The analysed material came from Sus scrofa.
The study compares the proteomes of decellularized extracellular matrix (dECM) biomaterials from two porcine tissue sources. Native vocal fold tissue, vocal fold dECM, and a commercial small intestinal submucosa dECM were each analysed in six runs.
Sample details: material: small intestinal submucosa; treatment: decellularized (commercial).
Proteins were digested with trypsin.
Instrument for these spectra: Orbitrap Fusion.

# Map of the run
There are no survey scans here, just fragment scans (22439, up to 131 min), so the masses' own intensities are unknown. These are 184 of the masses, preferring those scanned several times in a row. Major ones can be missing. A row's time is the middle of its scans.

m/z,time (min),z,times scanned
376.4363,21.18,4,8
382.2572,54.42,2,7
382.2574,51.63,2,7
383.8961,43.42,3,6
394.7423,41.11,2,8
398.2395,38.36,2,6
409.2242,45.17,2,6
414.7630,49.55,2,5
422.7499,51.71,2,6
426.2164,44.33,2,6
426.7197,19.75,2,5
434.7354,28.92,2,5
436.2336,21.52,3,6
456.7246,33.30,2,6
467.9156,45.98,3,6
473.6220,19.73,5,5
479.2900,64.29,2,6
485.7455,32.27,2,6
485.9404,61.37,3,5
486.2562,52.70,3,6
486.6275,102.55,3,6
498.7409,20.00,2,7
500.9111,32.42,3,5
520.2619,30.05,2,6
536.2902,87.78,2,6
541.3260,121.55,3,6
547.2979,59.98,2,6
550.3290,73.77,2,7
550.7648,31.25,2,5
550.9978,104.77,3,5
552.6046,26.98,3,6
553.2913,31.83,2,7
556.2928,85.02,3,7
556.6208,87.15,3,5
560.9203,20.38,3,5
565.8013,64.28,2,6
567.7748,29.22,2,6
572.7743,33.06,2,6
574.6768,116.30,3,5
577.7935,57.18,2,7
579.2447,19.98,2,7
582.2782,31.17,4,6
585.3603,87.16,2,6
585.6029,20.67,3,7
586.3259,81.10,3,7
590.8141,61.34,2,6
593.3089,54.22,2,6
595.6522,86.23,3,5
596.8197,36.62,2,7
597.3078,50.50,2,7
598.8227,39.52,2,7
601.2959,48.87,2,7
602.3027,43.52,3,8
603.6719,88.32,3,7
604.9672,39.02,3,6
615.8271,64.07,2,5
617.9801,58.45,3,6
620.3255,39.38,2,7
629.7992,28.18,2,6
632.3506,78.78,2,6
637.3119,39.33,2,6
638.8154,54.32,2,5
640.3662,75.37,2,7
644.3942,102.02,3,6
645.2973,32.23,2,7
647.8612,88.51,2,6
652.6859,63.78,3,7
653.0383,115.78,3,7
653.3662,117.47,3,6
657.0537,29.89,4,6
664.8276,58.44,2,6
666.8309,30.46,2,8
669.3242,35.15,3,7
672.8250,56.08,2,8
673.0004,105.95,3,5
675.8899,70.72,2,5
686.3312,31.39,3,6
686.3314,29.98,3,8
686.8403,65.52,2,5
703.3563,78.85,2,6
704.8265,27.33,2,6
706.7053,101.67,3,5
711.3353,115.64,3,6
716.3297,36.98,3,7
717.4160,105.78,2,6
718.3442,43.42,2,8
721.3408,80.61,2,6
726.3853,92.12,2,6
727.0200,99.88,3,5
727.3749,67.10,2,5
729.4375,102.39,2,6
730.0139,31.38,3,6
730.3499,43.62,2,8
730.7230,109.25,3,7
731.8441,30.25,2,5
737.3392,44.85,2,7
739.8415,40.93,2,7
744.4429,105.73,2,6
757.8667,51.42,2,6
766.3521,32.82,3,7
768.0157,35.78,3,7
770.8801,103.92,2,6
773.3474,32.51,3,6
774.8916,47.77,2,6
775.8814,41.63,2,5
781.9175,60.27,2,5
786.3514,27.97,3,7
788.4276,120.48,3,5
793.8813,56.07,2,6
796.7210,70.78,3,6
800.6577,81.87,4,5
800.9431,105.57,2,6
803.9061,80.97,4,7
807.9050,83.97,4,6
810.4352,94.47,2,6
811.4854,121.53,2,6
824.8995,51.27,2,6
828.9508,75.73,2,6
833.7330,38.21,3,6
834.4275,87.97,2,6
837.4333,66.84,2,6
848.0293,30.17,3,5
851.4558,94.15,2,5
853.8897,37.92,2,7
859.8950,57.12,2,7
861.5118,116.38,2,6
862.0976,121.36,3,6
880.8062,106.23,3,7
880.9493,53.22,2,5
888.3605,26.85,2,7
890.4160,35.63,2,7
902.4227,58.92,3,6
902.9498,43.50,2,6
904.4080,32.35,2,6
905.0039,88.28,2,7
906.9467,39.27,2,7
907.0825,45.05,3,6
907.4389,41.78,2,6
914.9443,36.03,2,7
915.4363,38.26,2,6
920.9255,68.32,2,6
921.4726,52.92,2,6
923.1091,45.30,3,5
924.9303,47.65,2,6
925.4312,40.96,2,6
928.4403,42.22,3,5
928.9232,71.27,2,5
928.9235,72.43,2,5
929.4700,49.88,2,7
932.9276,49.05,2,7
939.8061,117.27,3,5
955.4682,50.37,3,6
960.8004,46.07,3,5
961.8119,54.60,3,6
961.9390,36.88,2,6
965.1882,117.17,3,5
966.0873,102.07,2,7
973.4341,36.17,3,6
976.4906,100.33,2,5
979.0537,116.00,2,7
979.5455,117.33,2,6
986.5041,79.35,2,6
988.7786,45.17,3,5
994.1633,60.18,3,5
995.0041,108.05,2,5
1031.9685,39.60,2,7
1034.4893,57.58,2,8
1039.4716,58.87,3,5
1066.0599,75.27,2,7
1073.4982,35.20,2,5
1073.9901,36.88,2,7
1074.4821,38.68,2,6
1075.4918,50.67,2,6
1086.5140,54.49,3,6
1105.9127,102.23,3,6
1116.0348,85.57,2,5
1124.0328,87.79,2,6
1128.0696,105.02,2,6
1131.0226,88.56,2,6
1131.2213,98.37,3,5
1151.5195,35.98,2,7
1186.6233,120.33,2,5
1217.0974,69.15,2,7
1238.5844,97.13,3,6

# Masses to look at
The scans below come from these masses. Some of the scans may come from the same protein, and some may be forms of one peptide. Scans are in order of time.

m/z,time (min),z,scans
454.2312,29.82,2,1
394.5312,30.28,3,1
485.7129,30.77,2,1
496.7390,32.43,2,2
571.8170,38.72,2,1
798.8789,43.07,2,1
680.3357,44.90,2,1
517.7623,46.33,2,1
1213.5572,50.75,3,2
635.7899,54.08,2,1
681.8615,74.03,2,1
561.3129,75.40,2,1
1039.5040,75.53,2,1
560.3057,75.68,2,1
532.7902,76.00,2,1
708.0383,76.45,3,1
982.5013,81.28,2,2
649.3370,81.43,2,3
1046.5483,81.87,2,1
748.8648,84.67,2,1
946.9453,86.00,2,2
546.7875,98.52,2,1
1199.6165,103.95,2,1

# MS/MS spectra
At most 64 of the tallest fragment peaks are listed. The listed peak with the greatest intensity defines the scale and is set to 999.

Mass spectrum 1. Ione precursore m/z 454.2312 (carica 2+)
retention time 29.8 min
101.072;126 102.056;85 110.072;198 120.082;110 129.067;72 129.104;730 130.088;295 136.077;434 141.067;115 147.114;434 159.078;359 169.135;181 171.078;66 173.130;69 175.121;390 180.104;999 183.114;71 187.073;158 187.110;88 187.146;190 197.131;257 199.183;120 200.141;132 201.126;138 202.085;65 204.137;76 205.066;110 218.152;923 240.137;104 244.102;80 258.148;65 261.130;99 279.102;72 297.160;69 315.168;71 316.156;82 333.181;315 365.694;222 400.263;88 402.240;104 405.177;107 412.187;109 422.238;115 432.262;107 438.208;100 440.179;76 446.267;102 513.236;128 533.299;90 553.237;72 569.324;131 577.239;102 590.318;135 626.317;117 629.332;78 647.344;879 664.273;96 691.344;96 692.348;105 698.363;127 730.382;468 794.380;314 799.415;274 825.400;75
Annotated peaks: y1-H2O (129.104); y1-NH3 (130.088); y1 (147.114); b2-CH4SO (197.131); y2-H2O (200.141); y2-NH3 (201.126); int GGS (202.085); y2 (218.152); y5-H2O 2+ (258.148); b2 (261.130); y3-H2O (315.168); y3-NH3 (316.156); y3 (333.181); parent-CH4SO 2+ (422.238); y4 (446.267); y5 (533.299); y6 (590.318); b7-CH4SO (626.317); y7-H2O (629.332); y7 (647.344); y8-CH4SO (730.382); y8 (794.380)
Peptide matches:
- IM[Oxidation]GGSLDAK 0.99

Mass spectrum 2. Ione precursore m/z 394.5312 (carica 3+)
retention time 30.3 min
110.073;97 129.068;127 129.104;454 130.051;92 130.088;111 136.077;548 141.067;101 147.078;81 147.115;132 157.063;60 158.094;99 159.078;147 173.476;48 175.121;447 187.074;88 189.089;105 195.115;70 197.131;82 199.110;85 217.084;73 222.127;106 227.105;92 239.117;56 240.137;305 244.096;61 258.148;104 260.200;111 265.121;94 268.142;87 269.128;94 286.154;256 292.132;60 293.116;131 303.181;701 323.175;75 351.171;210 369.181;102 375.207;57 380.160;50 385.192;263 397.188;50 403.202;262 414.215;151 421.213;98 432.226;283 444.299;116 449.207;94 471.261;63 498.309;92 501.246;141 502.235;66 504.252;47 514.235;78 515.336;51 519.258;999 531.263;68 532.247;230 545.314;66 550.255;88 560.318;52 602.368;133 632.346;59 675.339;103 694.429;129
Annotated peaks: immonium Y (136.077); y1-NH3 (158.094); y1 (175.121); int SE-CO (189.089); int SE (217.084); b2-H2O (240.137); b2 (258.148); int YE-CO (265.121); y2-NH3 (286.154); int YE (293.116); y2 (303.181); b3-H2O (403.202); y3-H2O (414.215); b3 (421.213); y3 (432.226); y4-H2O (501.246); y4-NH3 (502.235); y4 (519.258); b4-H2O (532.247); b4 (550.255); y5 (632.346)
Peptide matches:
- EKYEISEQR 0.99

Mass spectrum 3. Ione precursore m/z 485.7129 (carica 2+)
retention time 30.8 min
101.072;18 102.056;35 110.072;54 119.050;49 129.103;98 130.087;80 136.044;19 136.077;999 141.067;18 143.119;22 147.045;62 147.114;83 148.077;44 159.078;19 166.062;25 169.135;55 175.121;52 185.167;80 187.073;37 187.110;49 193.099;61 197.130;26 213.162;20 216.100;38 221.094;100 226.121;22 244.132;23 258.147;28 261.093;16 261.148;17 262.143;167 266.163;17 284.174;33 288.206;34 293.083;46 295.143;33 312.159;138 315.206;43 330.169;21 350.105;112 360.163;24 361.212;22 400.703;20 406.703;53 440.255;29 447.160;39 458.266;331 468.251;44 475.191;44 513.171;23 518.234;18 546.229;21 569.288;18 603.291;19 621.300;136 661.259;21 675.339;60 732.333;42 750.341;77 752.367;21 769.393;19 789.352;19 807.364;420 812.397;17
Annotated peaks: immonium E (102.056); y1-H2O (129.103); y1-NH3 (130.087); immonium Y (136.077); y1 (147.114); int GE-CO (159.078); int PV-CO (169.135); int GE (187.073); a2 (193.099); int PV (197.130); b2 (221.094); y2-H2O (244.132); int M[Dioxidation]P (261.093); y2 (262.143); int EM[Dioxidation] (293.083); int PVD (312.159); int GEM[Dioxidation] (350.105); int M[Dioxidation]PV (360.163); y3 (361.212); y4-H2O (440.255); int GEM[Dioxidation]P (447.160); y4 (458.266); int M[Dioxidation]PVD (475.191); b4 (513.171); y5-H2O (603.291); y5 (621.300); y6-H2O (732.333); y6 (750.341); y7-H2O (789.352); y7 (807.364)
Peptide matches:
- YGEM[Dioxidation]PVDK 0.90

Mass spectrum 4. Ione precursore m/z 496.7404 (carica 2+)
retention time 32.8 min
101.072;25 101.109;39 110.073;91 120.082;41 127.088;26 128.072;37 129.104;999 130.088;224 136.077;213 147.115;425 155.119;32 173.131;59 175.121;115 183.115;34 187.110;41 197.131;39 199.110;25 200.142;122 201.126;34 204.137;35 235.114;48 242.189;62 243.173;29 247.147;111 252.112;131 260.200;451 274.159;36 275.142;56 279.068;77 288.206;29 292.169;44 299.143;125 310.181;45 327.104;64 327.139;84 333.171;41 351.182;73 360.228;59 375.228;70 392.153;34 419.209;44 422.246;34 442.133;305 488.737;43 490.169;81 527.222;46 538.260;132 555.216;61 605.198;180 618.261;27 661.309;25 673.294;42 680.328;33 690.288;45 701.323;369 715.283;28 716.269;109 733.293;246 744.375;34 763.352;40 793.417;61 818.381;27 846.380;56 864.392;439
Annotated peaks: a1 (101.109); y1-H2O (129.104); y1-NH3 (130.088); immonium Y (136.077); y1 (147.115); y2-H2O (242.189); y2-NH3 (243.173); y2 (260.200); b2-H2O (274.159); b2-NH3 (275.142); int M[Dioxidation]D (279.068); b2 (292.169); int YY-CO (299.143); int YM[Dioxidation] (327.104); int YY (327.139); y3 (375.228); int M[Dioxidation]DL (392.153); int YM[Dioxidation]D (442.133); int YYM[Dioxidation] (490.169); y4 (538.260); int YM[Dioxidation]DL (555.216); int YYM[Dioxidation]D (605.198); b4 (618.261); y5 (701.323); b5-H2O (715.283); b5-NH3 (716.269); b5 (733.293); a6 (818.381); b6 (846.380); y6 (864.392)
Peptide matches:
- KYYM[Dioxidation]DLK 0.90

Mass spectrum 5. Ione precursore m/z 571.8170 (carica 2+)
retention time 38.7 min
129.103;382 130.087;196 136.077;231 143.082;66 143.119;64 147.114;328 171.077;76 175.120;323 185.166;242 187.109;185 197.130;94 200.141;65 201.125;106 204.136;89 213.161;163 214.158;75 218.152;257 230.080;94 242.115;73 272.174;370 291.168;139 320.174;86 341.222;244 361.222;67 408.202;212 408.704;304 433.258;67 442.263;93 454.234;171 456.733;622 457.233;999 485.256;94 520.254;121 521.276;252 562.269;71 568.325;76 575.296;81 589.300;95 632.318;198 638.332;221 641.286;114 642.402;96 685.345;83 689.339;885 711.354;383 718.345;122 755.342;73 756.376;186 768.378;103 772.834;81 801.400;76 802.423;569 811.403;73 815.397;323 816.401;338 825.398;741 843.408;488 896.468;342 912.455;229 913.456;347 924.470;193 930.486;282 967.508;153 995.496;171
Annotated peaks: y1 (175.120); a2 (185.166); b2 (213.161); b3 (341.222); y9-NH3 2+ (457.233); y5 (575.296); y6 (632.318); y7 (689.339); y8 (802.423); y9-NH3 (913.456); y9 (930.486)
Peptide matches:
- LVQIGGSNAQR 0.99

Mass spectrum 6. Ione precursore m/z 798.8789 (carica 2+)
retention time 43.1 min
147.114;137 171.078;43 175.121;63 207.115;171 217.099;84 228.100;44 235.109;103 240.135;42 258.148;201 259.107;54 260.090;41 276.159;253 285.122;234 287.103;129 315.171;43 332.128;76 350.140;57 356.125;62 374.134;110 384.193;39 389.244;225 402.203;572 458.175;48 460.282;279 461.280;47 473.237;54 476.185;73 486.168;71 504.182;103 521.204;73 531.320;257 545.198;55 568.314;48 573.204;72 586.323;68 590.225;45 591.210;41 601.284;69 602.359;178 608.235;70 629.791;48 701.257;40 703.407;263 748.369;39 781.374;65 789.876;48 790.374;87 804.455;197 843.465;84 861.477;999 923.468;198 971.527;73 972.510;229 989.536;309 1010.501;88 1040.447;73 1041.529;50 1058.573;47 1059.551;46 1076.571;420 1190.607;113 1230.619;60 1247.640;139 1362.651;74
Annotated peaks: y1 (147.114); a2 (207.115); b2-H2O (217.099); b2 (235.109); y2-H2O (258.148); int GNS (259.107); int SDG (260.090); y2 (276.159); int DGN (287.103); int TAAA (315.171); b3-H2O (332.128); b3 (350.140); int SDGN (374.134); y3 (389.244); y4 (460.282); b5-NH3 (504.182); b5 (521.204); y5 (531.320); b6-H2O (590.225); b6-NH3 (591.210); y6 (602.359); b6 (608.235); y7 (703.407); parent-H2O 2+ (789.876); parent-NH3 2+ (790.374); y8 (804.455); y9-H2O (843.465); y9 (861.477); y10-H2O (971.527); y10-NH3 (972.510); y10 (989.536); y11-NH3 (1059.551); y11 (1076.571); y12 (1190.607); y13-NH3 (1230.619); y13 (1247.640)
Peptide matches:
- FSDGNSQGTTAAAIEK 0.99

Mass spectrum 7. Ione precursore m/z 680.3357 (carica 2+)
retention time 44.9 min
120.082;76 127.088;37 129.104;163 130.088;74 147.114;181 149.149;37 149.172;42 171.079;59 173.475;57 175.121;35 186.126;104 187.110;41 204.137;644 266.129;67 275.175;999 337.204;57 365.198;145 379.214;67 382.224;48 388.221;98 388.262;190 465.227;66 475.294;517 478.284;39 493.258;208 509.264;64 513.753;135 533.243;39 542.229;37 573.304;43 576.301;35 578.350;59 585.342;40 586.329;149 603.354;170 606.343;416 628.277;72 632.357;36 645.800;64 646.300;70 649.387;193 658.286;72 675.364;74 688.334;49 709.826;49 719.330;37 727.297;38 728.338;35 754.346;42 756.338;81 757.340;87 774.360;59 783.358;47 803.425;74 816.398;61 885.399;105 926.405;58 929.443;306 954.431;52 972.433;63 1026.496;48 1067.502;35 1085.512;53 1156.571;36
Annotated peaks: y1-H2O (129.104); y1-NH3 (130.088); y1 (147.114); y2-H2O (186.126); y2-NH3 (187.110); y2 (204.137); int HQ (266.129); y3 (275.175); a4 (337.204); b4 (365.198); int HQL (379.214); y4 (388.262); y5 (475.294); int VHQL (478.284); b5 (493.258); a6 (578.350); y6-H2O (585.342); y6-NH3 (586.329); y6 (603.354); b6 (606.343); y7 (754.346); b7 (757.340); b8 (885.399); b9 (972.433); b10-H2O (1067.502); b10 (1085.512)
Peptide matches:
- GAVHQLC[Trioxidation]QSLAGK 0.90

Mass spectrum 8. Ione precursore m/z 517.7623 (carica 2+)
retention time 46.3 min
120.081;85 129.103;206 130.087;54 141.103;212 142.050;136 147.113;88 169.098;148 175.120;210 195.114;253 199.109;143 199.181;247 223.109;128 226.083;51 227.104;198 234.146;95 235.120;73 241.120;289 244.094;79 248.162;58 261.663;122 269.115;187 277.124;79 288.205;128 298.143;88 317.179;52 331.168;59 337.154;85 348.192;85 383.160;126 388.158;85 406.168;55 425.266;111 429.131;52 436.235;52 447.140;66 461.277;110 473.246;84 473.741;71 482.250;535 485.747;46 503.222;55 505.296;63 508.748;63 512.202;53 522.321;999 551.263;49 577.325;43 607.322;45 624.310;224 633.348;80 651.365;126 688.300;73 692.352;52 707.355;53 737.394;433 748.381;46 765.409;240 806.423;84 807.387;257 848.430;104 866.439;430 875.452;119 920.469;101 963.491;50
Annotated peaks: y1-H2O (129.103); y1-NH3 (130.087); a2 (141.103); y1 (147.113); b2 (169.098); y2 (234.146); b3 (298.143); y3-NH3 (331.168); y3 (348.192); int EIM[Dioxidation]-H2O (388.158); int EIM[Dioxidation] (406.168); y4 (461.277); y8-H2O 2+ (473.246); y8-NH3 2+ (473.741); y8 2+ (482.250); int PEIM[Dioxidation] (503.222); y5 (624.310); y6 (737.394); y7-H2O (848.430); y7 (866.439); y8 (963.491)
Peptide matches:
- APEIM[Dioxidation]LNSK 0.90

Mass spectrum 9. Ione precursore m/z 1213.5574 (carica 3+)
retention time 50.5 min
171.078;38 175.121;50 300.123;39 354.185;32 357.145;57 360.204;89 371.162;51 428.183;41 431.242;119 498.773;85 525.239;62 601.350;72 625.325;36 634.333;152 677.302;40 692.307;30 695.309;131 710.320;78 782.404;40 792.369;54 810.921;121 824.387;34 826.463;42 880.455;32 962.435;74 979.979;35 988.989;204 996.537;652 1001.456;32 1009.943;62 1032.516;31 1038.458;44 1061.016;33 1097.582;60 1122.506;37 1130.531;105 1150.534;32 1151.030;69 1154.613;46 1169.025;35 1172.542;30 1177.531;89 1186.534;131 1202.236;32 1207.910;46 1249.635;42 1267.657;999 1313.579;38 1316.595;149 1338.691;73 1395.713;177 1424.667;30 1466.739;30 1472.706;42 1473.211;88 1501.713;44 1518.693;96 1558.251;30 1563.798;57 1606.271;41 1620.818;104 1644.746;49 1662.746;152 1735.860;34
Annotated peaks: nothing assigned
Peptide matches: none found

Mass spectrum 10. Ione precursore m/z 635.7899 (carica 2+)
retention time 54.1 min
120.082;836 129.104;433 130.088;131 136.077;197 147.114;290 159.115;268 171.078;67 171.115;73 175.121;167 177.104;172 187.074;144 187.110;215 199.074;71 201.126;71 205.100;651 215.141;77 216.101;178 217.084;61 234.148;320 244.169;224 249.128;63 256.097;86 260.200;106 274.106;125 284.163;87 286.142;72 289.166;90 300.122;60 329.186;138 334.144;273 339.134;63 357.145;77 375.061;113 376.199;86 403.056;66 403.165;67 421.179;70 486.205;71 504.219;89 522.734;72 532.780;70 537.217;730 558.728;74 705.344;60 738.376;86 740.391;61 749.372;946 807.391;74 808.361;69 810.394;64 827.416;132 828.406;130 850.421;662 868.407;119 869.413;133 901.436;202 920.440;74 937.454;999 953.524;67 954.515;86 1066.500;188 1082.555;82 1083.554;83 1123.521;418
Annotated peaks: immonium F (120.082); y1 (175.121); a2 (177.104); int GE (187.074); int ES-H2O (199.074); b2 (205.100); int TI (215.141); int ES (217.084); int GES-H2O (256.097); int GES (274.106); b3 (334.144); y3 (376.199); b4-H2O (403.165); b4 (421.179); b5-H2O (504.219); y4 (537.217); y6 (749.372); y7 (850.421); y8 (937.454); y9 (1066.500); y10 (1123.521)
Peptide matches:
- FGESTIVC[Carboxymethyl]NSR 0.99

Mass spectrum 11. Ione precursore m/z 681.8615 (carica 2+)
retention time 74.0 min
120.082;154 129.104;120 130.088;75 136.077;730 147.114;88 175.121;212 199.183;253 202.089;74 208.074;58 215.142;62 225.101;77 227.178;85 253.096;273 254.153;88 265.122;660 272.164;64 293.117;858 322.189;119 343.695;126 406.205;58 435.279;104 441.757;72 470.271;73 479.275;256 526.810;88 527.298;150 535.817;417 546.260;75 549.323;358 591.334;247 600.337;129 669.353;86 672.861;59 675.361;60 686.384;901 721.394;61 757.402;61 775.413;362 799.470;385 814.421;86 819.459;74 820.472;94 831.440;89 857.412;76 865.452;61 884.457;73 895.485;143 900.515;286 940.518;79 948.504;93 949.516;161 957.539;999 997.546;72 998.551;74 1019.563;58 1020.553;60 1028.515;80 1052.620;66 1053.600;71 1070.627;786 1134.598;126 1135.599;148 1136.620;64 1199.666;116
Annotated peaks: immonium F (120.082); immonium Y (136.077); y1 (175.121); int TI (215.142); int LGT-H2O (254.153); a2 (265.122); int LGT (272.164); b2 (293.117); y2 (322.189); y5 2+ (343.695); b3 (406.205); y3 (435.279); y7-H2O 2+ (441.757); y8-H2O 2+ (470.271); y8 2+ (479.275); y9-H2O 2+ (526.810); y9-NH3 2+ (527.298); y9 2+ (535.817); b5-H2O (546.260); y4 (549.323); y10-H2O 2+ (591.334); y10 2+ (600.337); y5-NH3 (669.353); parent-H2O 2+ (672.861); y5 (686.384); y6 (799.470); b7 (814.421); y7 (900.515); y8-NH3 (940.518); y8 (957.539); y9-H2O (1052.620); y9-NH3 (1053.600); y9 (1070.627); y10 (1199.666)
Peptide matches:
- YELGTIHNLFR 0.99

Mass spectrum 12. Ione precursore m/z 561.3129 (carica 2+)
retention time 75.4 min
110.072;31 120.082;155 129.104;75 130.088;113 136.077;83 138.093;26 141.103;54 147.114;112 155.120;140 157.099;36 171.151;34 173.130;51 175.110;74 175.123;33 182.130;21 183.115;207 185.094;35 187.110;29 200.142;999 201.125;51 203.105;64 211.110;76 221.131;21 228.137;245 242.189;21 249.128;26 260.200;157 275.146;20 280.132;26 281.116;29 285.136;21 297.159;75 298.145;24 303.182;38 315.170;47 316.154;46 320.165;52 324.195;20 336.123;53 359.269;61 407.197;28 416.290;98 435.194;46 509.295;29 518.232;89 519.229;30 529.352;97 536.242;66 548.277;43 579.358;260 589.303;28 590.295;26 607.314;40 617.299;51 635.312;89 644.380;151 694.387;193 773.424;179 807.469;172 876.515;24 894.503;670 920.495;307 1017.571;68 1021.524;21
Annotated peaks: y1-H2O (129.104); y1-NH3 (130.088); immonium Y (136.077); y1 (147.114); int GV (157.099); int LS-CO (173.130); int LS-H2O (183.115); a2 (200.142); int LS (201.125); b2-NH3 (211.110); b2 (228.137); y2-H2O (242.189); y2 (260.200); b3-H2O (297.159); b3-NH3 (298.145); b3 (315.170); int SLD (316.154); int YGV (320.165); int DYG (336.123); y3 (359.269); y4 (416.290); int DYGV (435.194); y5 (579.358); y6 (694.387); y7 (807.469); y8 (894.503)
Peptide matches:
- NLSLDYGVLK 0.99

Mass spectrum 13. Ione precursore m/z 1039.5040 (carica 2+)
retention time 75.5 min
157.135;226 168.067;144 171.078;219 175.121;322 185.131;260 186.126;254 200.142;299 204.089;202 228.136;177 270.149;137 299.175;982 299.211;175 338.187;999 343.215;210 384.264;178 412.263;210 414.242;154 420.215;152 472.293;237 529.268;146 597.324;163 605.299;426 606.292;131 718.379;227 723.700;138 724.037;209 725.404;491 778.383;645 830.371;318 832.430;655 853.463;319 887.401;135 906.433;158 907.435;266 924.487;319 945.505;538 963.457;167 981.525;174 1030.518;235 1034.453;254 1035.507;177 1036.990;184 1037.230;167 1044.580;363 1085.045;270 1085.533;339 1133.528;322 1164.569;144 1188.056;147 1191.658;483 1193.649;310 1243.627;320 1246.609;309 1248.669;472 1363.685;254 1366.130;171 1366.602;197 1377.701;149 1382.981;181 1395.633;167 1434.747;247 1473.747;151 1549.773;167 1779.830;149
Annotated peaks: b2 (186.126); int LGQ (299.175); b3 (299.211); b4 (414.242); y4 (420.215); b5 (529.268); y6 (605.299); y7 (718.379); b8 (830.371); y8 (832.430); b9 (887.401); y9 (945.505); parent-H2O 2+ (1030.518); b10 (1034.453); y10 (1044.580); b11 (1133.528); y11 (1191.658); b12 (1246.609); y12 (1248.669); y13 (1363.685); y14 (1434.747); b14 (1473.747); y15 (1549.773); y17 (1779.830)
Peptide matches:
- GKIDDDADGFVINLGQGTDK 0.99

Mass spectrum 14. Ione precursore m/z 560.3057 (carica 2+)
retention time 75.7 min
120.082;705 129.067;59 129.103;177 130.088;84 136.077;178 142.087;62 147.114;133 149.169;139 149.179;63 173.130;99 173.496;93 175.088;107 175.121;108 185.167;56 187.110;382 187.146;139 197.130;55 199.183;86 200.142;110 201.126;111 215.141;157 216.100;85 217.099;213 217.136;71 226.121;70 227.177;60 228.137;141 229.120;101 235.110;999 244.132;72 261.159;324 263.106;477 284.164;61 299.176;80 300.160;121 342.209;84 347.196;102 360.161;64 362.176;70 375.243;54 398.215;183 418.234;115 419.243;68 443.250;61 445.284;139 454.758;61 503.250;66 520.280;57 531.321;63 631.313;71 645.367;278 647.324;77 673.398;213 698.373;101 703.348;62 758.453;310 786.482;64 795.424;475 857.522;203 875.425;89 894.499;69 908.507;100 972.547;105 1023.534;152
Annotated peaks: immonium F (120.082); y1-H2O (129.103); y1-NH3 (130.088); y1 (147.114); a2 (235.110); b2 (263.106); int NLA (299.176); y3 (347.196); b3 (362.176); y4 (418.234); y5 (531.321); y6 (645.367); y7 (758.453); y8 (857.522); y9 (972.547)
Peptide matches:
- FDVINLAAEK 0.99

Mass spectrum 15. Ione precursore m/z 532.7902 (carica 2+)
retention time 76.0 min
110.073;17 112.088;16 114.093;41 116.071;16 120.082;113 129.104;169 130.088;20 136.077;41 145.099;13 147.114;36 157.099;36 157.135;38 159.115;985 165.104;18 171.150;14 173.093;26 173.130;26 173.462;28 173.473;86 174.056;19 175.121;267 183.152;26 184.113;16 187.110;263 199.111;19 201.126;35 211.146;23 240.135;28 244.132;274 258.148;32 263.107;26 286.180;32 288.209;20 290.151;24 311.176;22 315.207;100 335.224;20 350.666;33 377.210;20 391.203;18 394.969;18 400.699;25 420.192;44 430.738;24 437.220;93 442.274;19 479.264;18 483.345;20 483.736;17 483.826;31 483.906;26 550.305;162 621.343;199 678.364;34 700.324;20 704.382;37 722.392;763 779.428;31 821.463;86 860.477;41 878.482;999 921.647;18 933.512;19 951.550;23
Annotated peaks: immonium R-NH3 (112.088); immonium F (120.082); int VG-CO (129.104); int TA-CO (145.099); int VG (157.099); a2 (159.115); int TA (173.093); int VT-CO (173.130); y1 (175.121); b2 (187.110); int VT (201.126); int GVT-H2O (240.135); b3 (244.132); int GVT (258.148); int FD (263.107); int TAL (286.180); y2 (290.151); y5 2+ (311.176); y3-NH3 (420.192); y8-H2O 2+ (430.738); y3 (437.220); y4 (550.305); y5 (621.343); y6-H2O (704.382); y6 (722.392); y7 (821.463); y8-H2O (860.477); y8 (878.482)
Peptide matches:
- SVGVTALFDR 0.99

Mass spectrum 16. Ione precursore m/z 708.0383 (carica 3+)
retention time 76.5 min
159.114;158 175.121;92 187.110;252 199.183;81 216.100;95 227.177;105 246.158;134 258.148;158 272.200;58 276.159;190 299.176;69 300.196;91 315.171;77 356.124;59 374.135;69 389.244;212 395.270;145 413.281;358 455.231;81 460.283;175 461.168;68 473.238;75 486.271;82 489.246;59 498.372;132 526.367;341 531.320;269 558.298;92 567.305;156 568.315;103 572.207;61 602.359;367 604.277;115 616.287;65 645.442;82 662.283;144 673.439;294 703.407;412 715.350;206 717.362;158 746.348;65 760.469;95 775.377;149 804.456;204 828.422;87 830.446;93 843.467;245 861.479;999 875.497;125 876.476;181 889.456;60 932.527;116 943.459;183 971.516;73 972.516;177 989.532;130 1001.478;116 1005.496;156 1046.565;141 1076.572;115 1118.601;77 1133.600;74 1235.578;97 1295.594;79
Compared with scan 6, the neutral mass is about 525.35 Da heavier. The peaks in common include scan 6's y4, y5, y6, y7, y8, y9, y10 and y11. Shifted by that mass: scan 6's b2 to 760.469 (b6 here), b3 to 875.497 (b7 here), b5 to 1046.565 (b9 here), b6 to 1133.600 (b10 here).
Annotated peaks: a1 (159.114); int LL-CO (199.183); int SQ (216.100); int LL (227.177); y2-H2O (258.148); a2 (272.200); y2 (276.159); b2 (300.196); int TAAA (315.171); int SDGN (374.135); y3 (389.244); b3-H2O (395.270); b3 (413.281); y4 (460.283); y10-H2O 2+ (486.271); a4 (498.372); b4 (526.367); y5 (531.320); b10-H2O 2+ (558.298); b10 2+ (567.305); y6 (602.359); a5 (645.442); b5 (673.439); y7 (703.407); b6 (760.469); y8 (804.456); y9-H2O (843.467); y9 (861.479); b7 (875.497); b8 (932.527); y10-NH3 (972.516); y10 (989.532); b9 (1046.565); y11 (1076.572); b10 (1133.600)
Peptide matches:
- K[Carboxymethyl]LLLFSDGNSQGTTAAAIEK 0.75
- something else 0.25

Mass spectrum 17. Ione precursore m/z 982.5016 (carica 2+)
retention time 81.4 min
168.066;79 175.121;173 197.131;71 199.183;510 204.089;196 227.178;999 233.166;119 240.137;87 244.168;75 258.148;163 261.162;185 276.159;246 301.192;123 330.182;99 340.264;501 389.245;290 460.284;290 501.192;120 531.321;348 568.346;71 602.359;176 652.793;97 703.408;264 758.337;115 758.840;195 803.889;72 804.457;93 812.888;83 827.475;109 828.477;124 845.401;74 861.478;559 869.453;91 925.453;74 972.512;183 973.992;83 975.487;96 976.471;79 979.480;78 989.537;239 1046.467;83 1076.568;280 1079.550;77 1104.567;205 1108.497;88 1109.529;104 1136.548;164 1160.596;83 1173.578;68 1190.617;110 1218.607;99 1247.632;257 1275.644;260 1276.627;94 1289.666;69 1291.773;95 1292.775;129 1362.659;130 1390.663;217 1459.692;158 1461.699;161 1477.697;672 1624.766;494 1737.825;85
Against scan 6, the neutral mass is about 367.25 Da heavier. The peaks in common include scan 6's y5, y7, y8, y9, y10, y11, y12 and y13. Shifted by that mass: scan 6's b2 to 602.359 (b5 here), b6 to 975.487 (b9 here).
Annotated peaks: a2 (199.183); b2 (227.178); int LF-CO (233.166); y2-H2O (258.148); int LF (261.162); y2 (276.159); b3 (340.264); y3 (389.245); y4 (460.284); y5 (531.321); b5 (602.359); y7 (703.408); y16-H2O 2+ (803.889); y8 (804.457); y16 2+ (812.888); y9 (861.478); y10-NH3 (972.512); parent-NH3 2+ (973.992); b9 (975.487); y10 (989.537); y11 (1076.568); y12-NH3 (1173.578); y12 (1190.617); y13 (1247.632); b13 (1362.659); y15-H2O (1459.692); y15 (1477.697); y16 (1624.766)
Peptide matches:
- LLLFS[Formyl]DGNSQGTTAAAIEK 0.50
- LLLFSDGNS[Formyl]QGTTAAAIEK 0.35
- something else 0.15

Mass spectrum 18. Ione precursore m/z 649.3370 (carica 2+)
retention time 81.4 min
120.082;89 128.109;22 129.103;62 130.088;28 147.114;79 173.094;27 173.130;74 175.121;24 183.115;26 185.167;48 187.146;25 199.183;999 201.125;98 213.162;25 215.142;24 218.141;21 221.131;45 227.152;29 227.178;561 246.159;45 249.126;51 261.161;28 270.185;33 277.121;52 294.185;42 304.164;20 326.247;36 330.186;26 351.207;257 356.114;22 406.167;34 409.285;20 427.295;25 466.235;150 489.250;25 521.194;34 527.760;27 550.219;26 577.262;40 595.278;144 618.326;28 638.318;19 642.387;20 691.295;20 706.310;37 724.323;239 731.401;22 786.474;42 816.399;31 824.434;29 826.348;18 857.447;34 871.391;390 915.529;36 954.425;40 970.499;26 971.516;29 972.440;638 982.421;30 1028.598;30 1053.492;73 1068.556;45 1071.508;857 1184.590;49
Annotated peaks: immonium F (120.082); y1-H2O (129.103); y1-NH3 (130.088); y1 (147.114); int VT-CO (173.130); int VT-H2O (183.115); int IV-CO (185.167); a2 (199.183); int VT (201.125); int IV (213.162); int TF-CO (221.131); b2 (227.178); int TF (249.126); int FE (277.121); y2 (294.185); b3 (326.247); y3 (351.207); int FEE (406.167); b4-H2O (409.285); b4 (427.295); y4 (466.235); int FEED (521.194); y5-H2O (577.262); y5 (595.278); y6-H2O (706.310); y6 (724.323); y7 (871.391); y8-H2O (954.425); y8 (972.440); y9-H2O (1053.492); y9 (1071.508); y10 (1184.590)
Peptide matches:
- LIVTFEEDGFK 0.99

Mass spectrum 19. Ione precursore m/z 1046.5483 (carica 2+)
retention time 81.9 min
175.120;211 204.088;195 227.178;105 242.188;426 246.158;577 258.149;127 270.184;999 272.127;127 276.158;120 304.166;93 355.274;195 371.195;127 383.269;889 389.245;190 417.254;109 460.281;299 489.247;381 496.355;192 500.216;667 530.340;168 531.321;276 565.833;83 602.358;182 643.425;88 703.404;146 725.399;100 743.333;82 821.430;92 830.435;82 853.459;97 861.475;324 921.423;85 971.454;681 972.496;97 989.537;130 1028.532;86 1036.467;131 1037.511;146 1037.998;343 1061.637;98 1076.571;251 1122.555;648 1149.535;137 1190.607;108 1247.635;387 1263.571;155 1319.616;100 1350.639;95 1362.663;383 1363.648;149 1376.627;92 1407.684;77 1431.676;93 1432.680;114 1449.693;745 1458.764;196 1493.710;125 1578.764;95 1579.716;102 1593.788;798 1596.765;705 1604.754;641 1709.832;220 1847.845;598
Relative to scan 6, the neutral mass is about 495.34 Da heavier. Shared peaks include that scan's y5, y6, y7, y9, y10, y11, y12 and y13.
Annotated peaks: int LL (227.178); a2 (242.188); y2-H2O (258.149); b2 (270.184); y2 (276.158); a3 (355.274); b3 (383.269); y3 (389.245); y4 (460.281); b4 (496.355); y5 (531.321); y6 (602.358); b5 (643.425); y7 (703.404); y9 (861.475); y10 (989.537); y11 (1076.571); y12 (1190.607); y13 (1247.635); y14 (1362.663); y15-H2O (1431.676); y15-NH3 (1432.680); y15 (1449.693); y16-H2O (1578.764); y16 (1596.765)
Peptide matches:
- [Formyl]-KLLLFSDGNSQGTTAAAIEK 0.60
- K[Formyl]LLLFSDGNSQGTTAAAIEK 0.25

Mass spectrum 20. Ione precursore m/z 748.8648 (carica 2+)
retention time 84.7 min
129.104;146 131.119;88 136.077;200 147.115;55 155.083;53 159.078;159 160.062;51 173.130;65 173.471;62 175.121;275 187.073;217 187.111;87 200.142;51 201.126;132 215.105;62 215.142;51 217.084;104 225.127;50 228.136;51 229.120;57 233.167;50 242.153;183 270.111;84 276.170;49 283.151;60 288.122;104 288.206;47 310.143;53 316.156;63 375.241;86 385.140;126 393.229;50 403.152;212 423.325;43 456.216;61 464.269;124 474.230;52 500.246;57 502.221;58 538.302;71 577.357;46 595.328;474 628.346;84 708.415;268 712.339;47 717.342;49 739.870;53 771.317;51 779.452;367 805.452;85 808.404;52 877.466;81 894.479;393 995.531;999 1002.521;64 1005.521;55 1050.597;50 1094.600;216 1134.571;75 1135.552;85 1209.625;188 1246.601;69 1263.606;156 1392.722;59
Annotated peaks: immonium Y (136.077); a2 (159.078); int VT-CO (173.130); y1 (175.121); b2 (187.073); int DV-CO (187.111); int VT (201.126); int DV (215.105); int TD (217.084); int ALG (242.153); b3-H2O (270.111); y2 (276.170); b3 (288.122); int TDV (316.156); y3 (375.241); b4-H2O (385.140); b4 (403.152); b5 (502.221); y4 (538.302); y5 (595.328); y6 (708.415); parent-H2O 2+ (739.870); y7 (779.452); y8 (894.479); y9 (995.531); y10 (1094.600); y11 (1209.625)
Peptide matches:
- DATDVTDALGYVTR 0.99

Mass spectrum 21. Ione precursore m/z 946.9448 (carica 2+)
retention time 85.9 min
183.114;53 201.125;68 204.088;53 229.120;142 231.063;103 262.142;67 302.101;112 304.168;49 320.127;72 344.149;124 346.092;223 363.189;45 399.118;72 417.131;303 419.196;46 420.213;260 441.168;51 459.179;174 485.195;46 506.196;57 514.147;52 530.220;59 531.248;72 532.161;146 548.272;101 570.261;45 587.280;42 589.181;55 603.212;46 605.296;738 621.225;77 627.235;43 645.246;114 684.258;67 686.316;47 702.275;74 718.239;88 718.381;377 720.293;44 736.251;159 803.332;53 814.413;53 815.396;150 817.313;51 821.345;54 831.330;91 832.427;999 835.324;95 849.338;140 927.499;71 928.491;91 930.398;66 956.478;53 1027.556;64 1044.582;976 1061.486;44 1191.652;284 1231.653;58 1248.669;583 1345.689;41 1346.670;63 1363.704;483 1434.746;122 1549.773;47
Compared with scan 13, the neutral mass is about 185.12 Da lighter. The peaks in common include scan 13's y7, y8, y10, y11, y12, y13, y14 and y15. Moved by the same mass: scan 13's b4 to 229.120 (b2 here), b5 to 344.149 (b3 here), b8 to 645.246 (b6 here), b9 to 702.275 (b7 here), b10 to 849.338 (b8 here).
Annotated peaks: a2 (201.125); b2 (229.120); int DD (231.063); y2 (262.142); int DDA (302.101); int GFV (304.168); int DGF (320.127); b3 (344.149); int DDD (346.092); y3 (363.189); int DDDA (417.131); int DGFV (419.196); y4 (420.213); b4-H2O (441.168); b4 (459.179); b5 (530.220); y5-NH3 (531.248); y5 (548.272); y6-H2O (587.280); y6 (605.296); b6-H2O (627.235); b6 (645.246); b7-H2O (684.258); b7 (702.275); y7 (718.381); y8-H2O (814.413); y8-NH3 (815.396); a8 (821.345); b8-H2O (831.330); y8 (832.427); b8 (849.338); y9-H2O (927.499); y9-NH3 (928.491); b9-H2O (930.398); y10-NH3 (1027.556); y10 (1044.582); b10 (1061.486); y11 (1191.652); y12-NH3 (1231.653); y12 (1248.669); y13-H2O (1345.689); y13-NH3 (1346.670); y13 (1363.704); y14 (1434.746); y15 (1549.773)
Peptide matches:
- IDDDADGFVINLGQGTDK 0.99

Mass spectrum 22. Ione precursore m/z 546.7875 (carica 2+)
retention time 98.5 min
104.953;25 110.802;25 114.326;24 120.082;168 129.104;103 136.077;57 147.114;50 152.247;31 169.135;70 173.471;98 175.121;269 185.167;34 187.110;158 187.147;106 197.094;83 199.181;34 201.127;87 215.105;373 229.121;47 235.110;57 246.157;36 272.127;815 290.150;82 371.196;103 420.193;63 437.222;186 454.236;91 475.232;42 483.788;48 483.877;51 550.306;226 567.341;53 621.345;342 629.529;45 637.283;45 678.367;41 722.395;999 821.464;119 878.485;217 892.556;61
Compared with scan 15, this peptide measures about 27.99 Da heavier. The peaks in common include scan 15's y1, y2, y3, y4, y5, y6, y7 and y8. Moved by the same mass: that scan's b2 to 215.105, b3 to 272.127.
Annotated peaks: immonium F (120.082); y1 (175.121); a2 (187.110); b2-H2O (197.094); int VT (201.127); b2 (215.105); b3 (272.127); y2 (290.150); b4 (371.196); y3-NH3 (420.193); y3 (437.222); b5-H2O (454.236); y4 (550.306); y5 (621.345); y6 (722.395); y7 (821.464); y8 (878.485)
Peptide matches:
- [Formyl]-SVGVTALFDR 0.70
- S[Formyl]VGVTALFDR 0.15

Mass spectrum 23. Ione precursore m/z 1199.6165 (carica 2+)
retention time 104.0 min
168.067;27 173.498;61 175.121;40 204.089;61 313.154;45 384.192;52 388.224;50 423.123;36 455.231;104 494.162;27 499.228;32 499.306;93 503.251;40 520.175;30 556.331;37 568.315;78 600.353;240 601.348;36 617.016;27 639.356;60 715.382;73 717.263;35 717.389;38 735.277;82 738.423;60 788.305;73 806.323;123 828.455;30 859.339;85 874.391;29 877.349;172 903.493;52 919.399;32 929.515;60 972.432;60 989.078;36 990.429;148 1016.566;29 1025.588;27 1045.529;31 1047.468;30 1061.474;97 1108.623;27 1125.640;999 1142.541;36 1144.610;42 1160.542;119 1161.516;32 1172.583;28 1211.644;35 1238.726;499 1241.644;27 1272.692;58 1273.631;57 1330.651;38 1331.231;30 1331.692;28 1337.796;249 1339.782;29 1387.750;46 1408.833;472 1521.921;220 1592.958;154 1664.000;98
Annotated peaks: y1 (175.121); int PSGA (313.154); int PSGAA (384.192); b4 (423.123); int PSGAAA (455.231); y4 (499.306); b5 (520.175); y5 (600.353); y6 (715.382); b8-H2O (717.263); b8 (735.277); b9-H2O (788.305); b10-H2O (859.339); b10 (877.349); y8 (929.515); b11-H2O (972.432); b11 (990.429); b12 (1061.474); y10-NH3 (1108.623); y10 (1125.640); b13-H2O (1142.541); b13 (1160.542); y11 (1238.726); b14 (1273.631); y12 (1337.796); y13 (1408.833); y14 (1521.921); y15 (1592.958); y16 (1664.000)
Peptide matches:
- DSGM[Dioxidation]PSGAAAIAVLPVTLDTPLNR 0.85
- something else 0.15

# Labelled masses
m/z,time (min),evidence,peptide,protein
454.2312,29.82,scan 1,IM[Oxidation]GGSLDAK,HP
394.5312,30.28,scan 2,EKYEISEQR,RPL6
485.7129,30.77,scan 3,YGEM[Dioxidation]PVDK,ILK
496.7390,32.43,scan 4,KYYM[Dioxidation]DLK,Purine rich element binding protein A (A0A8D1NXN7)
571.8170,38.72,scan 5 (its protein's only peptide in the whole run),LVQIGGSNAQR,Tetratricopeptide repeat protein 38 (A0A8D0N9Z2) (rests on one peptide)
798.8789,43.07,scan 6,FSDGNSQGTTAAAIEK,Collagen alpha-1(VI) chain (A0A480QX91)
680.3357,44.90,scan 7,GAVHQLC[Trioxidation]QSLAGK,QDPR
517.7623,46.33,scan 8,APEIM[Dioxidation]LNSK,Mitogen-activated protein kinase (A0A4X1V284)
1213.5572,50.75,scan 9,not assigned,-
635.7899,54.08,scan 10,FGESTIVC[Carboxymethyl]NSR,Galectin (A0A8D0V5S6)
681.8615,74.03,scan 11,YELGTIHNLFR,SERPIND1
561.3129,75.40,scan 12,NLSLDYGVLK,PRDX2
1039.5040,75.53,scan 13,GKIDDDADGFVINLGQGTDK,Galectin (A0A8D0V5S6)
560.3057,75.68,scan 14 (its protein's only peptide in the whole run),FDVINLAAEK,PRKAG1 (rests on one peptide)
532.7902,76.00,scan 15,SVGVTALFDR,SERPIND1
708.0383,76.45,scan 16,K[Carboxymethyl]LLLFSDGNSQGTTAAAIEK (uncertain),"Collagen alpha-1(VI) chain (A0A480QX91), if the peptide is right"
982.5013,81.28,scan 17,LLLFS[Formyl]DGNSQGTTAAAIEK (site uncertain),Collagen alpha-1(VI) chain (A0A480QX91)
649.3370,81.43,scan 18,LIVTFEEDGFK,Galectin (A0A8D0V5S6)
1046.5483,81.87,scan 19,[Formyl]-KLLLFSDGNSQGTTAAAIEK (site uncertain),Collagen alpha-1(VI) chain (A0A480QX91)
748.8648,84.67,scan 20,DATDVTDALGYVTR,Collagen alpha-1(VI) chain (A0A480QX91)
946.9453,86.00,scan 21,IDDDADGFVINLGQGTDK,Galectin (A0A8D0V5S6)
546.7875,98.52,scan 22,[Formyl]-SVGVTALFDR (site uncertain),SERPIND1
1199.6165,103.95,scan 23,DSGM[Dioxidation]PSGAAAIAVLPVTLDTPLNR,QDPR

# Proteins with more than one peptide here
- Scans 6, 17, 19 and 20: 4 peptides of Collagen alpha-1(VI) chain (A0A480QX91). These scans cover residues 1033-1046 and 1059-1078 of its 1149 residues. Scan 16 may belong here too.
- Scans 7 and 23: 2 peptides of Dihydropteridine reductase (QDPR, Q8MJ30). These scans cover residues 154-190 of its 243 residues.
- Scans 10, 13, 18 and 21: 4 peptides of Galectin (A0A8D0V5S6). These scans cover residues 22-41, 50-60 and 84-94 of its 167 residues.
- Scans 11, 15 and 22: 2 peptides of Serpin family D member 1 (SERPIND1, A0A8D0JJ69). These scans cover residues 211-221 and 429-438 of its 517 residues.